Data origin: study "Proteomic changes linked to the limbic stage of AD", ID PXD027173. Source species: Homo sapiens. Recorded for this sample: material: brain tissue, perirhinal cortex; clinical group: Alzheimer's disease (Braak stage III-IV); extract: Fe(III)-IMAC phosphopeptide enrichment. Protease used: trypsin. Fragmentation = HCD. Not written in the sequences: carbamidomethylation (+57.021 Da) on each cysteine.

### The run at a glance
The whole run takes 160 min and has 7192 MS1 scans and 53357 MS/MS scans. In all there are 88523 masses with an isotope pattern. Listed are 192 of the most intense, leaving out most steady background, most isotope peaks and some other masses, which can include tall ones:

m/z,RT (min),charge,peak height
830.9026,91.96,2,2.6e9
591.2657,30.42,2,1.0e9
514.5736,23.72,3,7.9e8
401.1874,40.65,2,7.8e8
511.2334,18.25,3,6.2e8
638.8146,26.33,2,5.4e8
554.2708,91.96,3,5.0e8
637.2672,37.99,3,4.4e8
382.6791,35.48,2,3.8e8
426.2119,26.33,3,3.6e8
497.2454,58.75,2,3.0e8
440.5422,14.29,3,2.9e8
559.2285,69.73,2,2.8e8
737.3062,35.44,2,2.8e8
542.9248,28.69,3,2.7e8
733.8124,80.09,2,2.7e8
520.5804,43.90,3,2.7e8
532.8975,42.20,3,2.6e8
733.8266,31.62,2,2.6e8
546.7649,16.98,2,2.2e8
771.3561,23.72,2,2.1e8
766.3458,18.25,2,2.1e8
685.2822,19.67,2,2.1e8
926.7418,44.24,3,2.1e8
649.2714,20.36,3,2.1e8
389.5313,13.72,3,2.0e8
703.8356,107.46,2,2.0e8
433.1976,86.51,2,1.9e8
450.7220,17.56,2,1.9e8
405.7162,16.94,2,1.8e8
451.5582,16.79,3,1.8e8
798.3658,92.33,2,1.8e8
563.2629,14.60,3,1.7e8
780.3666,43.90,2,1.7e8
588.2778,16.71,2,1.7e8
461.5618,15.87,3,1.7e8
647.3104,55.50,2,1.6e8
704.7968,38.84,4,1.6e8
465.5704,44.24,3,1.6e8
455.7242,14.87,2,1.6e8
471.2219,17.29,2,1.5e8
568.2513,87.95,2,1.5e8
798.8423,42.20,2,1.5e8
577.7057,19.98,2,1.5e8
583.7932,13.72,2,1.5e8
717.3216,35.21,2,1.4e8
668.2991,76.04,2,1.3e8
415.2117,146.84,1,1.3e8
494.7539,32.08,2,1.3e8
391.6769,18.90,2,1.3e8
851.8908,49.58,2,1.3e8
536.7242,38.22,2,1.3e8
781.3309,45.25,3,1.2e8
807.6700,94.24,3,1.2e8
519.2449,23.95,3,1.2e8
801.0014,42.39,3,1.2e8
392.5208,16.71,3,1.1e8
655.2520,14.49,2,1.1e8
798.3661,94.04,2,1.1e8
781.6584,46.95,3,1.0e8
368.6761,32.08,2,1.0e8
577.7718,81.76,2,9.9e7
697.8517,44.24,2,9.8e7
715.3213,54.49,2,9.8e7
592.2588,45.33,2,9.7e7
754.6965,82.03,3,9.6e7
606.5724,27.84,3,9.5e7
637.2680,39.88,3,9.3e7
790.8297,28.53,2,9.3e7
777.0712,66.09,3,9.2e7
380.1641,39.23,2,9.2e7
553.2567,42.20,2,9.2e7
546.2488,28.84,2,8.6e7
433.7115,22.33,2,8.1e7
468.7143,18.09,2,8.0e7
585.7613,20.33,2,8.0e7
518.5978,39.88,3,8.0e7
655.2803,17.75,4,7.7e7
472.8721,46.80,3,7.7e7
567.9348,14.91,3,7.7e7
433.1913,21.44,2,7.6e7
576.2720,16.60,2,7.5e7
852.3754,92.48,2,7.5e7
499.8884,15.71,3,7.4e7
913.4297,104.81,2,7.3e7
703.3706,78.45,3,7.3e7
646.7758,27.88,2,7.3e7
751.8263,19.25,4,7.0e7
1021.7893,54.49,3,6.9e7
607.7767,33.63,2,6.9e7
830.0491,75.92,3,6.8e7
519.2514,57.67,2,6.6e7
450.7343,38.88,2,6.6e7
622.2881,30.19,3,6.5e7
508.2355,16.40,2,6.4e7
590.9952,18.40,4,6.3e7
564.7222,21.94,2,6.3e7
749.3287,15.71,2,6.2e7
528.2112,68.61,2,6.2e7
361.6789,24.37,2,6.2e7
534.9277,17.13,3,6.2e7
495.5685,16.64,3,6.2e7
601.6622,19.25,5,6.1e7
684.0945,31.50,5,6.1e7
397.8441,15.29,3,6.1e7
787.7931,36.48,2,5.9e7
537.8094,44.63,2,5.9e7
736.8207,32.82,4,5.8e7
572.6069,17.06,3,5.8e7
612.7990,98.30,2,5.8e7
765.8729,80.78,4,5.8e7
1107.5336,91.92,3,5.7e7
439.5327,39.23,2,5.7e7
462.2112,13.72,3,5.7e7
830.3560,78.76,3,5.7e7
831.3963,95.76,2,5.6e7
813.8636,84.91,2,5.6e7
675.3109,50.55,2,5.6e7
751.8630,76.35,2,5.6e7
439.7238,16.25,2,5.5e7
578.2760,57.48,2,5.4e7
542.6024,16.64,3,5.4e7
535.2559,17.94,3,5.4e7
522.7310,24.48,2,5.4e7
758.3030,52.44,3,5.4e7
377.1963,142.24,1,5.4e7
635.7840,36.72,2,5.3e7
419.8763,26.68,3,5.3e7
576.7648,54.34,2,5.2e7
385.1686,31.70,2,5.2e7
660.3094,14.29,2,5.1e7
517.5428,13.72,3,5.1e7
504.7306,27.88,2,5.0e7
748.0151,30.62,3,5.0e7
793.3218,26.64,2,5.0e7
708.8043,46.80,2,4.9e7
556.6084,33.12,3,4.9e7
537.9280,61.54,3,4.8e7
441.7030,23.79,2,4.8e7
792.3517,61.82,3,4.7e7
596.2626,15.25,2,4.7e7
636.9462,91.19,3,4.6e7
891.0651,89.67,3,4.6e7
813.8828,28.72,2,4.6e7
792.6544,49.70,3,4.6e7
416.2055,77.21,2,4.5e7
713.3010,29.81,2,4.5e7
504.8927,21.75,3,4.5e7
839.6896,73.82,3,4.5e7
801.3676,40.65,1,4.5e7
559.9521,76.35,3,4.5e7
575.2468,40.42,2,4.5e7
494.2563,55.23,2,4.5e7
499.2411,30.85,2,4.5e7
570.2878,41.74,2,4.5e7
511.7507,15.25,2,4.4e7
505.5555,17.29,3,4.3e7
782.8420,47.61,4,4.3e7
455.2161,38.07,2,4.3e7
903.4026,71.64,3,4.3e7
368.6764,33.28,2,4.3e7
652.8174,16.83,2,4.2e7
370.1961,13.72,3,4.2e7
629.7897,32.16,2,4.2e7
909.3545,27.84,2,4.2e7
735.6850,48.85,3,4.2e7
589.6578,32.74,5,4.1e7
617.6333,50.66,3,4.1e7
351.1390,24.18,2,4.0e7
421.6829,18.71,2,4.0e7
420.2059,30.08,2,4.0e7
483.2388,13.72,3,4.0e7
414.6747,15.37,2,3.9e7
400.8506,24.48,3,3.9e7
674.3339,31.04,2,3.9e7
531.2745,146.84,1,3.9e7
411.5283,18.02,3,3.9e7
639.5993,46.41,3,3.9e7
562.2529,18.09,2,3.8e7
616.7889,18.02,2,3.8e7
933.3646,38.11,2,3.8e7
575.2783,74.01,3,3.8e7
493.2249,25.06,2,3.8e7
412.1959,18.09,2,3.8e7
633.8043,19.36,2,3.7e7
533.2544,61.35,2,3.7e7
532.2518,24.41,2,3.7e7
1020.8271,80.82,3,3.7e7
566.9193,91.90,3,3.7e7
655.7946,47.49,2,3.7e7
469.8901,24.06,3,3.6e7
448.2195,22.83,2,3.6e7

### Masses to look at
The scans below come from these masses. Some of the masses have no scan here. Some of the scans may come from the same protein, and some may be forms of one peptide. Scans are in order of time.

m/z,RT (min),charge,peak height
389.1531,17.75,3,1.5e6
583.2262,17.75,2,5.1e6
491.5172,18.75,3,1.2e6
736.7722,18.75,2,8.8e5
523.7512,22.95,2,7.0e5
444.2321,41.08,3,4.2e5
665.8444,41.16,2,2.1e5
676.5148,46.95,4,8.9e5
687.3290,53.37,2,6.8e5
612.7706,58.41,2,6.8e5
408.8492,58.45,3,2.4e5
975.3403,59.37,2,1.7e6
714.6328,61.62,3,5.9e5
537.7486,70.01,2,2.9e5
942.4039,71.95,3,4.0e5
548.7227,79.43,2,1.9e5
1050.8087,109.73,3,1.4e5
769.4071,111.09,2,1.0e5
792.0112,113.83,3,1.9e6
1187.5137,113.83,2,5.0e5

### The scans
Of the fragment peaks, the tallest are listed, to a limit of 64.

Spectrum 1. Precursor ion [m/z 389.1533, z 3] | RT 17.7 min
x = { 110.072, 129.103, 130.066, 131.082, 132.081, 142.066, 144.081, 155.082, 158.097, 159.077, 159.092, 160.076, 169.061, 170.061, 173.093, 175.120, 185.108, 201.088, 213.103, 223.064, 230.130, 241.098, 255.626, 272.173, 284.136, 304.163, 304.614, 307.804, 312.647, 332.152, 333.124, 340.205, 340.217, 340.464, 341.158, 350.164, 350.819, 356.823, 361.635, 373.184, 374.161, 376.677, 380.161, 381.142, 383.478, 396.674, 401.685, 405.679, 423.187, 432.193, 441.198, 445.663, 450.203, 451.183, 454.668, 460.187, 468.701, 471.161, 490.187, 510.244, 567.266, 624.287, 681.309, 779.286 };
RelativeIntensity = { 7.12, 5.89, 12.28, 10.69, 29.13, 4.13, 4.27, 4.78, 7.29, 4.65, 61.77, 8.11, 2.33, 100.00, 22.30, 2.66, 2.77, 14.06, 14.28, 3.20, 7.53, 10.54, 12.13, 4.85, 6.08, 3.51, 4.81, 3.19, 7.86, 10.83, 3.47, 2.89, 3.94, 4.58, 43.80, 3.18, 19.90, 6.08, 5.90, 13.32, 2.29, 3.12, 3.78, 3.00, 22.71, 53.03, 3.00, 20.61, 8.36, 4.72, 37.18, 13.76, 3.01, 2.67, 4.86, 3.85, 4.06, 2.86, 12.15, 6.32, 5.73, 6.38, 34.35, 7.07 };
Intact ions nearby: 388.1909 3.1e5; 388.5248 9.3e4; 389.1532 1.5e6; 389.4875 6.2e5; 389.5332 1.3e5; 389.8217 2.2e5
Plausible peptides: {"WAEGGGHS(ph)RE": "99%"}
Protein: Secretogranin-1 (CHGB, P05060)
Peak labels: 159.092 is W immonium; 341.158 is y7-H3PO4²⁺; 441.198 is y9-H3PO4²⁺; 681.309 is y7-H3PO4; 383.478 is p-NH3³⁺; 173.093 is int(AE-CO); 405.679 is y8-H3PO4²⁺; 201.088 is int(AE); 445.663 is y8-H2O²⁺; 373.184 is y3-H3PO4; 490.187 is y9²⁺; 255.626 is y4-H3PO4²⁺; 312.647 is y6-H3PO4²⁺; 230.130 is a2; 110.072 is H immonium; 779.286 is y7; 624.287 is y6-H3PO4; 510.244 is y4-H3PO4; 284.136 is y5-H3PO4²⁺; 361.635 is y6²⁺; 567.266 is y5-H3PO4; 454.668 is y8²⁺; 304.614 is y4²⁺; 304.163 is y2; 333.124 is y5²⁺; 381.142 is y7-H2O²⁺; 471.161 is y3

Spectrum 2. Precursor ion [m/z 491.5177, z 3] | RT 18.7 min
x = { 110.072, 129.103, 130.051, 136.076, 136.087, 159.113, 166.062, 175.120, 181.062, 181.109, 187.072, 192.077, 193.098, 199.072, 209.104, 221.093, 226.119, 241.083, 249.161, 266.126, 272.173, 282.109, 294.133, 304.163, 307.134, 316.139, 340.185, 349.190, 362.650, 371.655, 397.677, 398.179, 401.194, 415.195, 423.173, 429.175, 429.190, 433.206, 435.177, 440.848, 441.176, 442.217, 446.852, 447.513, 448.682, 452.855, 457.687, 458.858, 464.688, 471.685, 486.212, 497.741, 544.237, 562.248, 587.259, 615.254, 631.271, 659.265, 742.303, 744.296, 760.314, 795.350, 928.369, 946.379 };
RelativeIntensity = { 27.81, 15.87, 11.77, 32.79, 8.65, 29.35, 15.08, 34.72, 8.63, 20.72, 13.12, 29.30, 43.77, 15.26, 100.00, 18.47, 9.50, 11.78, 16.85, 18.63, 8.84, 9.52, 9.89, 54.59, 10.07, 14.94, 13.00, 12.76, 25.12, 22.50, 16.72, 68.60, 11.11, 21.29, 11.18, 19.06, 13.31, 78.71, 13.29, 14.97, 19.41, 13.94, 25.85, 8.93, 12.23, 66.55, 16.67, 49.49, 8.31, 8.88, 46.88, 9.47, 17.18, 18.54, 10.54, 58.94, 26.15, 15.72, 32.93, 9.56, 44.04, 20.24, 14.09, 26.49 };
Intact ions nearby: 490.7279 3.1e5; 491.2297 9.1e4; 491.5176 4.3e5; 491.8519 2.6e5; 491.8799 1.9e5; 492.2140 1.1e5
Plausible peptides: {"AHGYGEES(ph)EEER": "99%"}
Protein: Secretogranin-1 (CHGB, P05060)
Peak labels: 209.104 is b2; 433.206 is y3; 615.254 is b6; 304.163 is y2; 458.858 is p-H3PO4³⁺; 486.212 is b5; 760.314 is y6-H3PO4; 193.098 is int(GY-CO); 175.120 is y1; 136.076 is Y immonium; 110.072 is H immonium; 946.379 is y8-H3PO4; 631.271 is y5-H3PO4; 415.195 is y3-H2O; 181.109 is a2; 266.126 is b3; 562.248 is y4; 221.093 is int(GY); 544.237 is y4-H2O; 316.139 is y5-H3PO4²⁺; 429.190 is b4; 187.072 is int(GE); 401.194 is a4; 587.259 is a6; 744.296 is b7; 471.685 is b9-H3PO4²⁺

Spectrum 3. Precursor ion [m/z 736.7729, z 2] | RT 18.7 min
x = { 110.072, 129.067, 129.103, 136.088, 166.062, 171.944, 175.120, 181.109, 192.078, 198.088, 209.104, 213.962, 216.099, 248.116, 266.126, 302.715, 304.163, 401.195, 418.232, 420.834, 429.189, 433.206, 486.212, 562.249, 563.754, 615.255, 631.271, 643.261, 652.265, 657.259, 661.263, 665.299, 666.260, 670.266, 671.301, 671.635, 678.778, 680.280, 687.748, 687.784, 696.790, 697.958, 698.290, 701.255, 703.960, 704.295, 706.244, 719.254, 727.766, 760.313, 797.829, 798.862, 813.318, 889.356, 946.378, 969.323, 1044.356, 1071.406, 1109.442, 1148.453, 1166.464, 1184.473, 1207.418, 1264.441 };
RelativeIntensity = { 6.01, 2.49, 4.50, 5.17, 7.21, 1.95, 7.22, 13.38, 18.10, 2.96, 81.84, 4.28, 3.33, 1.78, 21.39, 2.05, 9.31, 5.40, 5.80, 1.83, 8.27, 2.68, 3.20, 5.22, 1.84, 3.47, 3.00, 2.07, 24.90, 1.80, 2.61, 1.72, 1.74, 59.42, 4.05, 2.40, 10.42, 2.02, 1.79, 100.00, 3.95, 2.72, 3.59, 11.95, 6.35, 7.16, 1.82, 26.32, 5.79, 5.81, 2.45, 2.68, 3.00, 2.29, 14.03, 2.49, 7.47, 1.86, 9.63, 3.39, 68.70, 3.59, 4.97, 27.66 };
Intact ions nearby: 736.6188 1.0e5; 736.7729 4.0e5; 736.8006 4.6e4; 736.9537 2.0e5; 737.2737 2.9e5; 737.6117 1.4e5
Same neutral mass as scan 2, at another charge and at about the same time. The peaks in common include scan 2's b3, b4, b5, b6, y1, y2, y3 and y4.
Plausible peptides: {"AHGYGEES(ph)EEER": "99%"}
Protein: Secretogranin-1 (CHGB, P05060)
Peak labels: 687.784 is p-H3PO4²⁺; 209.104 is b2; 1166.464 is y10-H3PO4; 1264.441 is y10; 652.265 is y11-H3PO4²⁺; 266.126 is b3; 946.378 is y8-H3PO4; 181.109 is a2; 701.255 is y11²⁺; 1109.442 is y9-H3PO4; 304.163 is y2; 429.189 is b4; 1044.356 is y8; 175.120 is y1; 110.072 is H immonium; 760.313 is y6-H3PO4; 727.766 is p-H2O²⁺; 401.195 is a4; 562.249 is y4; 1207.418 is y9; 615.255 is b6; 486.212 is b5; 813.318 is b8-H3PO4; 631.271 is y5-H3PO4; 433.206 is y3; 969.323 is y7-H2O; 889.356 is y7-H3PO4; 1071.406 is b10-H3PO4; 248.116 is b3-H2O

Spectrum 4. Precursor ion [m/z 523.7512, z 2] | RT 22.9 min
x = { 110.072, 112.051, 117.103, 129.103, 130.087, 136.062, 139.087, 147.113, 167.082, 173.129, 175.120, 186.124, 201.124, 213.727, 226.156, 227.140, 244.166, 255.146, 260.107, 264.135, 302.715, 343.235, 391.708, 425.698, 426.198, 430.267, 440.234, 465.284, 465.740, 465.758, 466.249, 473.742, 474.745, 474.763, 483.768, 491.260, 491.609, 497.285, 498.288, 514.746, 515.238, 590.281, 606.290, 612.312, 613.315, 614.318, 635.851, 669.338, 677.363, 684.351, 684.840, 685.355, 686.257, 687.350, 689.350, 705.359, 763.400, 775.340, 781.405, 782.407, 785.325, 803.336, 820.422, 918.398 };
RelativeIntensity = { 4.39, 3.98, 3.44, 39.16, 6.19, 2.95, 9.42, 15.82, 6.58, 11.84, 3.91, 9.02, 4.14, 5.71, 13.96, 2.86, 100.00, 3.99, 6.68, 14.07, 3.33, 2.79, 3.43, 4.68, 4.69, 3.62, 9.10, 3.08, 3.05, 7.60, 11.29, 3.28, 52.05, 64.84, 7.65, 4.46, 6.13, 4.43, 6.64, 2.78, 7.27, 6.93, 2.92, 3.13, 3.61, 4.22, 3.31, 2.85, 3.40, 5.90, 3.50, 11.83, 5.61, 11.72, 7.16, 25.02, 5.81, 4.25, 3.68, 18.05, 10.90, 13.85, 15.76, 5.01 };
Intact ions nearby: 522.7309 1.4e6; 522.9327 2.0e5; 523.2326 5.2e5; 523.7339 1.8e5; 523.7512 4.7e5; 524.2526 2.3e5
Plausible peptides: {"KGS(ph)TYSVPK": "75%", "KGST(ph)YSVPK": "25%"}
The site of the modification is ambiguous.
Protein: Spermatogenesis-associated protein 33 (SPATA33, Q96N06)
Peak labels (best match): 244.166 is y2; 474.763 is p-H3PO4²⁺; 129.103 is y1-H2O; 705.359 is b7-H3PO4; 147.113 is y1; 820.422 is y8-H3PO4; 226.156 is y2-H2O; 803.336 is b7; 785.325 is b7-H2O; 186.124 is b2; 515.238 is p-NH3²⁺; 130.087 is y1-NH3; 763.400 is y7-H3PO4; 686.257 is b6-H2O; 918.398 is y8; 775.340 is a7; 255.146 is b3-H3PO4; 430.267 is y4; 606.290 is b6-H3PO4; 227.140 is y2-NH3; 343.235 is y3; 514.746 is p-H2O²⁺

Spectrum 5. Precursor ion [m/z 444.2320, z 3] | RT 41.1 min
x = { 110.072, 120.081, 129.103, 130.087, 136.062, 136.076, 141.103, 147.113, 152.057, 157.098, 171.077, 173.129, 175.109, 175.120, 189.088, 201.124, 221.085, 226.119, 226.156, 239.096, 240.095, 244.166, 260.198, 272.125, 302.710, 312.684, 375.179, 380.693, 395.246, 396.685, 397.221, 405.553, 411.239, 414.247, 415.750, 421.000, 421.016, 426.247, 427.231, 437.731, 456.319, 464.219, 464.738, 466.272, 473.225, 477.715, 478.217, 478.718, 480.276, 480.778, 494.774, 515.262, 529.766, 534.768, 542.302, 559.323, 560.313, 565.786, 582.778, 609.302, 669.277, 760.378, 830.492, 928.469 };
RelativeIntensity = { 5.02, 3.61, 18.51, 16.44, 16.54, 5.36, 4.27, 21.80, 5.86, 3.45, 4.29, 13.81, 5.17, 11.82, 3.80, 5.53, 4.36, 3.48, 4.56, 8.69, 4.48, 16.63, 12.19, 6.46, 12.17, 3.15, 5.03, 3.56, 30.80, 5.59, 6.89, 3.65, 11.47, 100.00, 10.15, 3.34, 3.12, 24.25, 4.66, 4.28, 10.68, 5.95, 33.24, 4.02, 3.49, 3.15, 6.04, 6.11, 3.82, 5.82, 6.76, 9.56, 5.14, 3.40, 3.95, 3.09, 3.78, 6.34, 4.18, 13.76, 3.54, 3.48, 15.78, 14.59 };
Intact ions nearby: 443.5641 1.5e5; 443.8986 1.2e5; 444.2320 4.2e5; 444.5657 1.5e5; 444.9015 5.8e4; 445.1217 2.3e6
Plausible peptides: {"LSTTPAHS(ph)PVLK": "99%"}
Protein: Angiomotin-like protein 1 (AMOTL1, Q8IY63)
Peak labels: 464.738 is y8²⁺; 147.113 is y1; 129.103 is y1-H2O; 130.087 is y1-NH3; 830.492 is y8-H3PO4; 928.469 is y8; 173.129 is a2; 609.302 is y11²⁺; 260.198 is y2; 456.319 is y4; 415.750 is y8-H3PO4²⁺; 515.262 is y9²⁺; 565.786 is y10²⁺; 201.124 is b2; 110.072 is H immonium; 466.272 is y9-H3PO4²⁺; 560.313 is y11-H3PO4²⁺; 380.693 is y6²⁺; 669.277 is int(PAHS(ph)PV); 760.378 is y6

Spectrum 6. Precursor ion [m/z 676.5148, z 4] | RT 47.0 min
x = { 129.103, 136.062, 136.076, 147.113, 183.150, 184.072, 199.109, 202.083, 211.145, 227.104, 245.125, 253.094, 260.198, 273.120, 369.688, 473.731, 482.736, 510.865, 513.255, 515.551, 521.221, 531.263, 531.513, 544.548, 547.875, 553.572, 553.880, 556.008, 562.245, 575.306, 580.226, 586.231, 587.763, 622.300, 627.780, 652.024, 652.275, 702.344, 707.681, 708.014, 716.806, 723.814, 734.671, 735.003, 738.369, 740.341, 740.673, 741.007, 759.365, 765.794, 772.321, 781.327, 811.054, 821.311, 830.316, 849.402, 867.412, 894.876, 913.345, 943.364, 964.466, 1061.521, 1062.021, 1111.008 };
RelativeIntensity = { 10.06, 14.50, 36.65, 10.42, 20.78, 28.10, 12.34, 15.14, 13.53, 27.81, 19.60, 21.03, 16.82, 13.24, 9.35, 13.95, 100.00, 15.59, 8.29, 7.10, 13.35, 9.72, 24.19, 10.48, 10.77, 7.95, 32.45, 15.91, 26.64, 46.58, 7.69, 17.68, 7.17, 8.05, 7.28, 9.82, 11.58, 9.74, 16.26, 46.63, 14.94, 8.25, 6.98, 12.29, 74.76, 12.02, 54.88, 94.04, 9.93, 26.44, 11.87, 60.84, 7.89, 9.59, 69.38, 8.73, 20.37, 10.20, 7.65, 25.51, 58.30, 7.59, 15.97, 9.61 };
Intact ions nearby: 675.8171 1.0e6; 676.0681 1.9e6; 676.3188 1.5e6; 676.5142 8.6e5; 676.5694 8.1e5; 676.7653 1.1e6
Plausible peptides: {"DHHS(ph)THYRAS(ph)EEEPEYGEEIK": "35%", "DHHS(ph)T(ph)HYRASEEEPEYGEEIK": "20%", "DHHST(ph)HYRAS(ph)EEEPEYGEEIK": "15%", "DHHS(ph)THY(ph)RASEEEPEYGEEIK": "10%"}
The site of the modification is ambiguous.
Protein: Secretogranin-1 (CHGB, P05060), if the peptide is right
Peak labels (best match): 482.736 is y8²⁺; 738.369 is y6; 964.466 is y8; 575.306 is y5; 136.076 is Y immonium; 253.094 is b2; 867.412 is y7; 260.198 is y2; 473.731 is y8-H2O²⁺; 652.275 is p-H3PO4⁴⁺ M+1; 147.113 is y1; 129.103 is y1-H2O; 652.024 is p-H3PO4⁴⁺; 821.311 is b13-H3PO4²⁺; 369.688 is y6²⁺; 849.402 is y7-H2O

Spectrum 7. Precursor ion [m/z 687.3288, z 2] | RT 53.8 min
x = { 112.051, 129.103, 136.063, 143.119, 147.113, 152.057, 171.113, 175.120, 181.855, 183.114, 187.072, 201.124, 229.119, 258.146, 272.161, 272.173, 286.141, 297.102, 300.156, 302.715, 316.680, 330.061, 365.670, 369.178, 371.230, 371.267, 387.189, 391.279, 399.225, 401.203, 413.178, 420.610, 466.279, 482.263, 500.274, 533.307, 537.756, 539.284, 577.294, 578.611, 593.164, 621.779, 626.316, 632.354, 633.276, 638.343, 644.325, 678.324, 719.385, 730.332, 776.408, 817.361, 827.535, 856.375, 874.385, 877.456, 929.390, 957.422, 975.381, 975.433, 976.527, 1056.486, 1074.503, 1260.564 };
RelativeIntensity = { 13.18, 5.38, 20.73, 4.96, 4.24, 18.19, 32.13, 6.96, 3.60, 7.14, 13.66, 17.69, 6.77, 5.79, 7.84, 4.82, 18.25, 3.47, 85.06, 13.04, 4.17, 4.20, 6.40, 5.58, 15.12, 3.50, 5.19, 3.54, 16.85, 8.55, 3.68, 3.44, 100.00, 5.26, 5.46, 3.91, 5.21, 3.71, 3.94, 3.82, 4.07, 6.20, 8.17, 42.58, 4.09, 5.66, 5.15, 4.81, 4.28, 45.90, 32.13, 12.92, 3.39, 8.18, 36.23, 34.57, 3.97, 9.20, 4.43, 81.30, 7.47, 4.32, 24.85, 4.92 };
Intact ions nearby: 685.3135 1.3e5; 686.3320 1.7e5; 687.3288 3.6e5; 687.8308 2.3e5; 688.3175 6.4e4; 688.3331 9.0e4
Plausible peptides: {"LGEVTGSPS(ph)PPPR": "99%"}
Protein: Isoform 3 of Sorbin and SH3 domain-containing protein 2 (SORBS2, O94875-3) (or a close relative)
Peak labels: 466.279 is y4; 300.156 is b3; 975.433 is y9; 730.332 is y6; 632.354 is y6-H3PO4; 874.385 is y8; 877.456 is y9-H3PO4; 171.113 is b2; 776.408 is y8-H3PO4; 1074.503 is y10; 286.141 is int(GEV); 201.124 is int(VT); 399.225 is b4; 371.230 is a4; 187.072 is int(GE); 817.361 is y7; 957.422 is y9-H2O; 856.375 is y8-H2O; 626.316 is b7-H2O; 272.161 is a3; 976.527 is y10-H3PO4; 183.114 is int(VT-H2O); 175.120 is y1; 229.119 is int(EV); 365.670 is y6²⁺; 621.779 is y12-H2O²⁺; 258.146 is int(VTG); 638.343 is p-H3PO4²⁺; 500.274 is b5; 482.263 is b5-H2O; 537.756 is y10²⁺; 387.189 is int(GEVT); 644.325 is b7; 143.119 is a2; 1260.564 is y12; 272.173 is y2; 678.324 is p-H2O²⁺; 1056.486 is y10-H2O; 719.385 is y7-H3PO4; 316.680 is y6-H3PO4²⁺; 633.276 is y5; 539.284 is b6-H2O

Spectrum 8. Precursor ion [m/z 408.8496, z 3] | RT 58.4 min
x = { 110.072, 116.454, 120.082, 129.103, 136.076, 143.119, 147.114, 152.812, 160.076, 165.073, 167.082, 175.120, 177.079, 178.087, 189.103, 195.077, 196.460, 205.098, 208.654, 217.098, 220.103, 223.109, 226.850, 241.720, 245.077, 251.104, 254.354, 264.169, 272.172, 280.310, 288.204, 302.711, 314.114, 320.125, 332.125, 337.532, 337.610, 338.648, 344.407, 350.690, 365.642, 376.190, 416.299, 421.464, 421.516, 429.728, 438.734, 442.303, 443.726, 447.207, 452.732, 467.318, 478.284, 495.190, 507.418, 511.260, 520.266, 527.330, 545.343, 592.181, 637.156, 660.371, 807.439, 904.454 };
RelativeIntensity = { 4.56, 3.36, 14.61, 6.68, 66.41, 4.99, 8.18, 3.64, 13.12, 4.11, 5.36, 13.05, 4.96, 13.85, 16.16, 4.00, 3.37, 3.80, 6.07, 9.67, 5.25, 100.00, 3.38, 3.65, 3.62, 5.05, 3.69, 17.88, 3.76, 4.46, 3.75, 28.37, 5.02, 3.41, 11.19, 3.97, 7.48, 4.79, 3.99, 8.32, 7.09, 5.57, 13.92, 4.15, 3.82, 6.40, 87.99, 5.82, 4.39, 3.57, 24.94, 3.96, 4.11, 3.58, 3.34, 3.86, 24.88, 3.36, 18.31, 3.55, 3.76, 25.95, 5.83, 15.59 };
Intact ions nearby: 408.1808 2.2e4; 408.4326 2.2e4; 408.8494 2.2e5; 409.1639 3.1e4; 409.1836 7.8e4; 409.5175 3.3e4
Plausible peptides: {"SYS(ph)FDEIRK": "99%"}
Protein: Nicotinamide phosphoribosyltransferase (NAMPT, P43490)
Peak labels: 223.109 is a2; 438.734 is y7-H3PO4²⁺; 136.076 is Y immonium; 660.371 is y5; 520.266 is y8-H3PO4²⁺; 545.343 is y4; 264.169 is y4-H2O²⁺; 120.082 is F immonium; 416.299 is y3; 147.114 is y1; 129.103 is y1-H2O; 208.654 is y3²⁺; 807.439 is y6; 376.190 is p-H3PO4³⁺; 251.104 is b2; 245.077 is int(DE); 320.125 is b3-H3PO4; 527.330 is y4-H2O

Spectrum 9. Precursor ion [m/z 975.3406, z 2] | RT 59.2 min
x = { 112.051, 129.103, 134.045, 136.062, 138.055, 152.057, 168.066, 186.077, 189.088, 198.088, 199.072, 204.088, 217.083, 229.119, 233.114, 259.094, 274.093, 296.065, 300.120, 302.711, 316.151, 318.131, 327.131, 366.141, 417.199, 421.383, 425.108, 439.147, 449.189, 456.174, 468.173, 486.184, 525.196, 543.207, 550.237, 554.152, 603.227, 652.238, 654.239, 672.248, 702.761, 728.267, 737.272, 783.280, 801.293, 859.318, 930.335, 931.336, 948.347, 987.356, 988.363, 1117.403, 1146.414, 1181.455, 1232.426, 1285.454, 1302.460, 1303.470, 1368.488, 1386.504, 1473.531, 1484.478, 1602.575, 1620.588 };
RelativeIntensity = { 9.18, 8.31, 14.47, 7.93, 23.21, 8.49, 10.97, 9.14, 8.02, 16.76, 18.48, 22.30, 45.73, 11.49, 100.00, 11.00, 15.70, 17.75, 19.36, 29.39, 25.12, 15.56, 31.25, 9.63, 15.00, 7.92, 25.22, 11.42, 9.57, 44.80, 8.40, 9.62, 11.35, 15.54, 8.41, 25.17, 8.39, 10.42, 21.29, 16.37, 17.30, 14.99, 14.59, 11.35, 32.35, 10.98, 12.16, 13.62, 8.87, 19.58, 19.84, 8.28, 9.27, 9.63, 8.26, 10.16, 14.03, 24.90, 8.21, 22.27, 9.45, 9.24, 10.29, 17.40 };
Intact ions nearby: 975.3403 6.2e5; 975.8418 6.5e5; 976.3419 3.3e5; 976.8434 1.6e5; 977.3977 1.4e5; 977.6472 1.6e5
Plausible peptides: {"S(ph)QEESEEGEEDATSEVD": "98%"}
Protein: Secretogranin-1 (CHGB, P05060)
Peak labels: 233.114 is y2; 456.174 is b4-H3PO4; 801.293 is b7-H3PO4; 327.131 is b3-H3PO4; 425.108 is b3; 554.152 is b4; 316.151 is int(SEV); 988.363 is b9-H3PO4 M+1; 987.356 is b9-H3PO4; 300.120 is int(TSE-H2O); 296.065 is b2; 198.088 is b2-H3PO4; 672.248 is b6-H3PO4; 318.131 is int(TSE); 543.207 is b5-H3PO4; 417.199 is int(TSEV); 134.045 is y1; 1302.460 is b12-H3PO4; 449.189 is y4; 550.237 is y5

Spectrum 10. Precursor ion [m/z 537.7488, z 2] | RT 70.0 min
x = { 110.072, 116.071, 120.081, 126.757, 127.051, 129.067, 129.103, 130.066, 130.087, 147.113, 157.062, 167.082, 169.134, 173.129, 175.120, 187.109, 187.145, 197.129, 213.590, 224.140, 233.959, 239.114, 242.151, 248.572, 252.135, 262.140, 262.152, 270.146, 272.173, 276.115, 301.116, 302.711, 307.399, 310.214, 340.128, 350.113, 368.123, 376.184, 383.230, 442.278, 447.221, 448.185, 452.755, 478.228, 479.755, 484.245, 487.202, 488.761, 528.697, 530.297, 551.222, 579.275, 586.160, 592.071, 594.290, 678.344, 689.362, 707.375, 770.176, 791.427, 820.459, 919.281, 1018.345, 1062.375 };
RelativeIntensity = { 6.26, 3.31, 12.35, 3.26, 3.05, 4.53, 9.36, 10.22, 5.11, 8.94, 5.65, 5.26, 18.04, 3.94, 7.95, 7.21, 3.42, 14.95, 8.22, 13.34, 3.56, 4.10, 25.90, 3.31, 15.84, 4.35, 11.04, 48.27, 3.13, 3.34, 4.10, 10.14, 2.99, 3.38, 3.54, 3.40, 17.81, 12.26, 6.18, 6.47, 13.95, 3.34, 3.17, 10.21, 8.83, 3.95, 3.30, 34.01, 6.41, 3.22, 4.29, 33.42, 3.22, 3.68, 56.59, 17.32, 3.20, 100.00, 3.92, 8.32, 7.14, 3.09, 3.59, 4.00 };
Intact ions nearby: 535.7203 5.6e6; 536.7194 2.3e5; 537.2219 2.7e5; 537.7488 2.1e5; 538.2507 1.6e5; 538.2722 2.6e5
Plausible peptides: {"S(ph)SIIFAGGDK": "60%", "SS(ph)IIFAGGDK": "35%"}
The site of the modification is ambiguous.
Protein: Neuronal growth regulator 1 (NEGR1, Q7Z3B1)
Peak labels (best match): 707.375 is y7; 594.290 is y6; 270.146 is b3-H3PO4; 488.761 is p-H3PO4²⁺; 368.123 is b3; 447.221 is y5; 120.081 is F immonium; 376.184 is y4; 129.103 is y1-H2O; 147.113 is y1; 820.459 is y8; 383.230 is b4-H3PO4; 157.062 is b2-H3PO4; 130.087 is y1-NH3; 129.067 is int(AG); 262.140 is y2; 301.116 is int(AGGD); 340.128 is a3; 350.113 is b3-H2O; 530.297 is b5-H3PO4; 689.362 is y7-H2O

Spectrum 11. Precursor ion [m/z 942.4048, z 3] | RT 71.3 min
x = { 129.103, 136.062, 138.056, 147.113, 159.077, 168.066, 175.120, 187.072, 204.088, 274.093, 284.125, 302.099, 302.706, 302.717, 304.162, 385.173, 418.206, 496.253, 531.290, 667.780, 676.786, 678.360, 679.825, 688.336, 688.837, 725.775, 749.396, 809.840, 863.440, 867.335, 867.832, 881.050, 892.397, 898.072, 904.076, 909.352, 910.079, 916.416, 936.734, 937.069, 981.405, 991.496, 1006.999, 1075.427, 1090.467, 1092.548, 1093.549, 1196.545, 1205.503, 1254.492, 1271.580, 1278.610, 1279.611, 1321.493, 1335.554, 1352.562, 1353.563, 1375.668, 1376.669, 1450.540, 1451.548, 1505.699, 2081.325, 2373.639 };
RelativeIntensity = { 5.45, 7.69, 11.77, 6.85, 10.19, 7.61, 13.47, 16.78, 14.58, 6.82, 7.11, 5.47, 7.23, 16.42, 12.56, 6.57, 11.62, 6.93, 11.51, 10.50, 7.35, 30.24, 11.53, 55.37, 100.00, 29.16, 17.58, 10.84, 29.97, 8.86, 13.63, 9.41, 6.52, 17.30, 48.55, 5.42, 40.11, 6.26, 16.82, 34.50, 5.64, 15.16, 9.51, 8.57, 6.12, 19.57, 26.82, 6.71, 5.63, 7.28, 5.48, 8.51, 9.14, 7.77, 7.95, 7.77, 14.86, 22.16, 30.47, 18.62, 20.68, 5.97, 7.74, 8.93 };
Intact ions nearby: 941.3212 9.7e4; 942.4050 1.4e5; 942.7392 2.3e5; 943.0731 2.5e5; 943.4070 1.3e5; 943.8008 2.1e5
Plausible peptides: {"GEDS(ph)SEEKHLEEPGETQNAFLNER": "55%", "GEDSS(ph)EEKHLEEPGETQNAFLNER": "45%"}
The site of the modification is ambiguous.
Protein: Secretogranin-1 (CHGB, P05060)
Peak labels (best match): 688.336 is y12²⁺; 937.069 is p-NH3³⁺ M+1; 1376.669 is y12 M+1; 678.360 is y5; 863.440 is y7; 725.775 is b12²⁺; 1375.668 is y12; 1451.548 is b12 M+1; 1092.548 is y9; 1450.540 is b12; 749.396 is y6; 936.734 is p-NH3³⁺; 187.072 is b2; 991.496 is y8; 867.832 is b15²⁺ M+1; 175.120 is y1; 304.162 is y2; 418.206 is y3; 679.825 is y12-NH3²⁺; 531.290 is y4; 159.077 is a2; 1279.611 is y11 M+1; 867.335 is b15²⁺; 1278.610 is y11; 1321.493 is b11; 1352.562 is b12-H3PO4; 676.786 is b12-H3PO4²⁺; 284.125 is int(EPG); 496.253 is y8²⁺; 385.173 is int(PGET); 302.099 is b3; 909.352 is b16-NH3²⁺

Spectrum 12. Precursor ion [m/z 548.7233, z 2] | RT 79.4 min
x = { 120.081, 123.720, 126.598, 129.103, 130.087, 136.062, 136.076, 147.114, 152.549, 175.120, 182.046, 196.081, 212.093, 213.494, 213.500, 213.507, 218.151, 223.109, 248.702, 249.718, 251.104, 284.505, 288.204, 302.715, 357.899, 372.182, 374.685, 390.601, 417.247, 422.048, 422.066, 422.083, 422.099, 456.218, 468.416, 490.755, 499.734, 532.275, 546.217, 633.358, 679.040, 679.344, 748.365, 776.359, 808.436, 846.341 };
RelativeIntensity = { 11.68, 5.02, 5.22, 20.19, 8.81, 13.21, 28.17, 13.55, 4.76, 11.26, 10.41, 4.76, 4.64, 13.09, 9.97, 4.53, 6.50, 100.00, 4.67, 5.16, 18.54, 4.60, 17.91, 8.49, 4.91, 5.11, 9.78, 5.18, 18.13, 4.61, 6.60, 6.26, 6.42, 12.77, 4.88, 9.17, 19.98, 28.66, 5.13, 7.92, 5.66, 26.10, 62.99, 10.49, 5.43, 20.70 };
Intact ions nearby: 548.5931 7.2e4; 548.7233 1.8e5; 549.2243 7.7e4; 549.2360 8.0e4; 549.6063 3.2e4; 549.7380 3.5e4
Against scan 8, this peptide measures about 128.09 Da lighter. Shared peaks include scan 8's b2. Shifted by that mass: that scan's y3 to 288.204 (y2 here), y4 to 417.247 (y3 here), y5 to 532.275 (y4 here), y6 to 679.344 (y5 here).
Plausible peptides: {"SYS(ph)FDEIR": "99%"}
Protein: Nicotinamide phosphoribosyltransferase (NAMPT, P43490)
Peak labels: 223.109 is a2; 748.365 is y6-H3PO4; 532.275 is y4; 136.076 is Y immonium; 679.344 is y5; 846.341 is y6; 499.734 is p-H3PO4²⁺; 251.104 is b2; 417.247 is y3; 288.204 is y2; 456.218 is y7-H3PO4²⁺; 120.081 is F immonium; 175.120 is y1; 374.685 is y6-H3PO4²⁺

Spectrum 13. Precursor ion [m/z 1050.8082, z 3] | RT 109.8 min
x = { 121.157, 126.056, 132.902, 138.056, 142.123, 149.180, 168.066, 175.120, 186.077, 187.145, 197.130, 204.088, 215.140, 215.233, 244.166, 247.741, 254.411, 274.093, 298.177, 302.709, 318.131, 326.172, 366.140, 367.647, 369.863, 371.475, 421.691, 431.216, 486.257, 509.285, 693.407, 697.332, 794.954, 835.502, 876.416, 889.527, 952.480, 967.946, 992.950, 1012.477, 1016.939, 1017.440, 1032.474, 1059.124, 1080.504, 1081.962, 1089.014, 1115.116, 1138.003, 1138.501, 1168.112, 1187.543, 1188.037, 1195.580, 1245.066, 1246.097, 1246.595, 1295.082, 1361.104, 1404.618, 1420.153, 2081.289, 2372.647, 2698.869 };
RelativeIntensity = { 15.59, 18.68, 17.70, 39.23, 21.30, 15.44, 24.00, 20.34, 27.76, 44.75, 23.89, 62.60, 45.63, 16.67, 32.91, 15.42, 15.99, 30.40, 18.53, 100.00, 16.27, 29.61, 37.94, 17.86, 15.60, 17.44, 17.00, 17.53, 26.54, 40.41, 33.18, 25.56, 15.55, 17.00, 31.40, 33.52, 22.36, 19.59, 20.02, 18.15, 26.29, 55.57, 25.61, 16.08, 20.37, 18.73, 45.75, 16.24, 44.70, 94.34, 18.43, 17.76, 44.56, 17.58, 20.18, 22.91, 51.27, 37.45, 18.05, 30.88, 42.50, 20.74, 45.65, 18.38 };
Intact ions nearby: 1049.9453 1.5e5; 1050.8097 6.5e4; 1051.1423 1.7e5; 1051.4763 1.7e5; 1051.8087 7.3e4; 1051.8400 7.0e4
Plausible peptides: {"LTESMTNVLEGDSMDQDVES(ph)PVAIHQPK": "85%"}
Protein: G protein-activated inward rectifier potassium channel 2 (KCNJ6, P48051)
Peak labels: 1138.501 is y20²⁺ M+1; 1017.440 is y18²⁺ M+1; 1246.595 is y23-H3PO4²⁺ M+1; 1089.014 is y20-H3PO4²⁺; 215.140 is b2; 187.145 is a2; 1138.003 is y20²⁺; 1188.037 is y21²⁺ M+1; 509.285 is y4; 1295.082 is y23²⁺; 889.527 is y8; 693.407 is y6; 244.166 is y2; 876.416 is b8; 326.172 is b3-H2O; 1016.939 is y18²⁺; 1032.474 is y19-H3PO4²⁺; 197.130 is b2-H2O; 1246.097 is y23-H3PO4²⁺; 967.946 is y18-H3PO4²⁺; 1187.543 is y21²⁺; 1195.580 is y22-H3PO4²⁺; 431.216 is b4; 318.131 is int(TES)

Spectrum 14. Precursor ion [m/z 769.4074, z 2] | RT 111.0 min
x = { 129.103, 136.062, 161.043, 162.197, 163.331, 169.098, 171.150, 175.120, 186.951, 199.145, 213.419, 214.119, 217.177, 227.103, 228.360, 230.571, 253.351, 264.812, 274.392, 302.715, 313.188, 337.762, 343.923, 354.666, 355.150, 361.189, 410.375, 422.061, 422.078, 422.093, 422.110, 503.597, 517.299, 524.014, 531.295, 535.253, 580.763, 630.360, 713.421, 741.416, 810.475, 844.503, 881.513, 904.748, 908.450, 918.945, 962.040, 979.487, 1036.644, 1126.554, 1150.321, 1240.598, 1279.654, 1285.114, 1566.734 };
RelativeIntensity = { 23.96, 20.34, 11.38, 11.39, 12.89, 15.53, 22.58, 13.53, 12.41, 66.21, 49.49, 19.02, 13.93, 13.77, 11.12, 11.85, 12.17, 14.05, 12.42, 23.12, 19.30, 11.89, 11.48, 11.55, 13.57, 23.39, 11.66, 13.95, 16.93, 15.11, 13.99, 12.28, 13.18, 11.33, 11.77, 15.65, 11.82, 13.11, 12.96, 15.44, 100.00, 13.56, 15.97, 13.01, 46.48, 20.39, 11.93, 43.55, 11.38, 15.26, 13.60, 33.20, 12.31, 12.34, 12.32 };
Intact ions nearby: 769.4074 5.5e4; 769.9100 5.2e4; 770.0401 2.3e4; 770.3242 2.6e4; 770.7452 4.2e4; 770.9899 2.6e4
Plausible peptides: {"VVVNFAPT(ph)IQEIK": "99%"}
Protein: Neuronal growth regulator 1 (NEGR1, Q7Z3B1)
Peak labels: 810.475 is y7-H3PO4; 199.145 is b2; 908.450 is y7; 979.487 is y8; 1240.598 is y10; 129.103 is y1-H2O; 361.189 is int(VNF); 171.150 is a2; 313.188 is int(VVN); 881.513 is y8-H3PO4; 1126.554 is y9; 517.299 is y4; 630.360 is b6; 713.421 is y6-H3PO4

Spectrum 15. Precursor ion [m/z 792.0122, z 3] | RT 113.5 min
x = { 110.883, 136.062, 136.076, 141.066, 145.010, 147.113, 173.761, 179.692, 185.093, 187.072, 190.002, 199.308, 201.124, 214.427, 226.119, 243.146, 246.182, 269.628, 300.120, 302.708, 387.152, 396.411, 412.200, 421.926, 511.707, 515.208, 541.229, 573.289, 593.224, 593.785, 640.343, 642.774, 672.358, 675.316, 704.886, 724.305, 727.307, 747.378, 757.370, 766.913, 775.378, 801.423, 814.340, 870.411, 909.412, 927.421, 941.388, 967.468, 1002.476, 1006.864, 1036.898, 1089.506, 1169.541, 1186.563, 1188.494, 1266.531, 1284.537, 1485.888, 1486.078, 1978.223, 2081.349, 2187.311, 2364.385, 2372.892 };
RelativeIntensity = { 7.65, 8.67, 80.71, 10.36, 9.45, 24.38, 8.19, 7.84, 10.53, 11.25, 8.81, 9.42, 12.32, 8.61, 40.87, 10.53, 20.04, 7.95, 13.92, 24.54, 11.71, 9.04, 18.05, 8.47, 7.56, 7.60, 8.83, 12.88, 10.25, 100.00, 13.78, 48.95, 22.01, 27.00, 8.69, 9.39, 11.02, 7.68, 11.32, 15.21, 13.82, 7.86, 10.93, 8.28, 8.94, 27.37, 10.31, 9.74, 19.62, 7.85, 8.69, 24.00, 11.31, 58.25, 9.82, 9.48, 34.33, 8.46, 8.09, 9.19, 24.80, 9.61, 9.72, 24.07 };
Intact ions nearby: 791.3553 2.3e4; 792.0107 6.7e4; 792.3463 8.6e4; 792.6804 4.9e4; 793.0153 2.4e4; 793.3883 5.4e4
Plausible peptides: {"ADEPQWSLYPSDSQVS(ph)EEVK": "99%"}
Protein: Secretogranin-1 (CHGB, P05060)
Peak labels: 593.785 is y11-H3PO4²⁺; 136.076 is Y immonium; 1186.563 is y11-H3PO4; 642.774 is y11²⁺; 226.119 is int(PQ); 1284.537 is y11; 927.421 is b8; 675.316 is y12-H3PO4²⁺; 147.113 is y1; 1089.506 is y10-H3PO4; 672.358 is y6-H3PO4; 246.182 is y2; 1002.476 is y9-H3PO4; 412.200 is int(PQW); 300.120 is int(PSD); 775.378 is y14-H3PO4²⁺; 573.289 is y5-H3PO4; 201.124 is int(SL); 387.152 is int(PSDS); 1169.541 is b10-H2O; 187.072 is b2; 727.307 is b6; 814.340 is b7; 185.093 is int(PS); 1266.531 is y11-H2O; 724.305 is y12²⁺; 909.412 is b8-H2O; 541.229 is b5; 515.208 is int(PSDSQ)

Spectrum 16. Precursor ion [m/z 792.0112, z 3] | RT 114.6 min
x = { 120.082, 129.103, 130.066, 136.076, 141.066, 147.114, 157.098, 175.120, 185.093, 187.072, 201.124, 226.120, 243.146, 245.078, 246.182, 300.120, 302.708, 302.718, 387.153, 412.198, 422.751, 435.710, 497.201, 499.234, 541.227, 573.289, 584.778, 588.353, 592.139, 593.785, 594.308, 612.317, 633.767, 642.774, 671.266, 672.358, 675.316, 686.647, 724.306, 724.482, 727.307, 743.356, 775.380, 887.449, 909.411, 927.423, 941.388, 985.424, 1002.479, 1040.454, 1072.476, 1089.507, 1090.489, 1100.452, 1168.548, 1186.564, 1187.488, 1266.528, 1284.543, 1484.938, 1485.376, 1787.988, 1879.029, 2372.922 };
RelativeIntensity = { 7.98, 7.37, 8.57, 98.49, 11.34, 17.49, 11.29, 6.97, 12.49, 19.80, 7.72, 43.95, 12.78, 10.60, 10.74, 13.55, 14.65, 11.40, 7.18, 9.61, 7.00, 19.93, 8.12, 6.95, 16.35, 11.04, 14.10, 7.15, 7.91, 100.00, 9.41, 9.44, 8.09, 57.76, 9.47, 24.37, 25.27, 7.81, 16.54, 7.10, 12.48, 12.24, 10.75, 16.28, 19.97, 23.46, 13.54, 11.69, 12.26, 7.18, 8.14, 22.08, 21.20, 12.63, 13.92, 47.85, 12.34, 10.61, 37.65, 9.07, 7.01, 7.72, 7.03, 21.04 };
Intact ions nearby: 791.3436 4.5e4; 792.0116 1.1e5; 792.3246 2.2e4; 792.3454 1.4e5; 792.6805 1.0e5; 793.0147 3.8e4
The same precursor as scan 15. Shared peaks include that scan's b5, b6, b8, y1, y2, y11, y11²⁺ and y12²⁺.
Plausible peptides: {"ADEPQWSLYPSDSQVS(ph)EEVK": "99%"}
Protein: Secretogranin-1 (CHGB, P05060)
Peak labels: 593.785 is y11-H3PO4²⁺; 136.076 is Y immonium; 642.774 is y11²⁺; 1186.564 is y11-H3PO4; 226.120 is int(PQ); 1284.543 is y11; 675.316 is y12-H3PO4²⁺; 672.358 is y6-H3PO4; 927.423 is b8; 1089.507 is y10-H3PO4; 1090.489 is b9; 909.411 is b8-H2O; 187.072 is b2; 147.114 is y1; 724.306 is y12²⁺; 541.227 is b5; 887.449 is y8-H3PO4; 300.120 is int(PSD); 1100.452 is y9; 185.093 is int(PS); 727.307 is b6; 1187.488 is y10; 1002.479 is y9-H3PO4; 985.424 is y8; 157.098 is int(PS-CO); 573.289 is y5-H3PO4; 775.380 is y14-H3PO4²⁺; 246.182 is y2; 1266.528 is y11-H2O; 245.078 is int(DE); 412.198 is int(PQW); 671.266 is y5; 612.317 is int(PQWSL); 1072.476 is b9-H2O; 633.767 is y11-H2O²⁺; 201.124 is int(SL); 129.103 is y1-H2O; 387.153 is int(PSDS); 499.234 is int(PQWS)

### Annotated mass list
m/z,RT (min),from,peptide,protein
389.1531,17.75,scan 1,WAEGGGHS(ph)RE,CHGB
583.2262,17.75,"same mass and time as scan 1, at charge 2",WAEGGGHS(ph)RE,CHGB
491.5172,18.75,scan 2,AHGYGEES(ph)EEER,CHGB
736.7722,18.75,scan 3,AHGYGEES(ph)EEER,CHGB
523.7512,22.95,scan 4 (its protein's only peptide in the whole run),KGS(ph)TYSVPK (site uncertain),SPATA33 (rests on one peptide)
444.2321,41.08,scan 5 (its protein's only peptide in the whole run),LSTTPAHS(ph)PVLK,AMOTL1 (rests on one peptide)
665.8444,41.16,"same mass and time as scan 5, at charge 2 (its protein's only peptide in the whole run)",LSTTPAHS(ph)PVLK,AMOTL1 (rests on one peptide)
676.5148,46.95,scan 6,DHHS(ph)THYRAS(ph)EEEPEYGEEIK (only a guess),"CHGB, if the peptide is right"
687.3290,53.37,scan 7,LGEVTGSPS(ph)PPPR,SORBS2 (or a close relative)
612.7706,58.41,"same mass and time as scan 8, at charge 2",SYS(ph)FDEIRK,NAMPT
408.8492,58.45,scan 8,SYS(ph)FDEIRK,NAMPT
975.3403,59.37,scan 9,S(ph)QEESEEGEEDATSEVD,CHGB
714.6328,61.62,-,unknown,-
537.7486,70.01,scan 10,S(ph)SIIFAGGDK (site uncertain),NEGR1
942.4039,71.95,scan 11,GEDS(ph)SEEKHLEEPGETQNAFLNER (site uncertain),CHGB
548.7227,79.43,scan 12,SYS(ph)FDEIR,NAMPT
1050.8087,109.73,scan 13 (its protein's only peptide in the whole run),LTESMTNVLEGDSMDQDVES(ph)PVAIHQPK,KCNJ6 (rests on one peptide)
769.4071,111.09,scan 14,VVVNFAPT(ph)IQEIK,NEGR1
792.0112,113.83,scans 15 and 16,ADEPQWSLYPSDSQVS(ph)EEVK,CHGB
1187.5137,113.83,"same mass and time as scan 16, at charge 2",ADEPQWSLYPSDSQVS(ph)EEVK,CHGB

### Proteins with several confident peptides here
- Scans 1, 2, 3, 9, 11, 15 and 16: 5 peptides of Secretogranin-1 (CHGB, P05060). These scans cover residues 123-132, 134-153, 179-202, 259-275 and 398-409 of its 677 residues. Scan 6 may belong here too.
- Scans 8 and 12: 2 peptides of Nicotinamide phosphoribosyltransferase (NAMPT, P43490). These scans cover residues 470-478 of its 491 residues.
- Scans 10 and 14: 2 peptides of Neuronal growth regulator 1 (NEGR1, Q7Z3B1). These scans cover residues 75-84 and 219-231 of its 354 residues.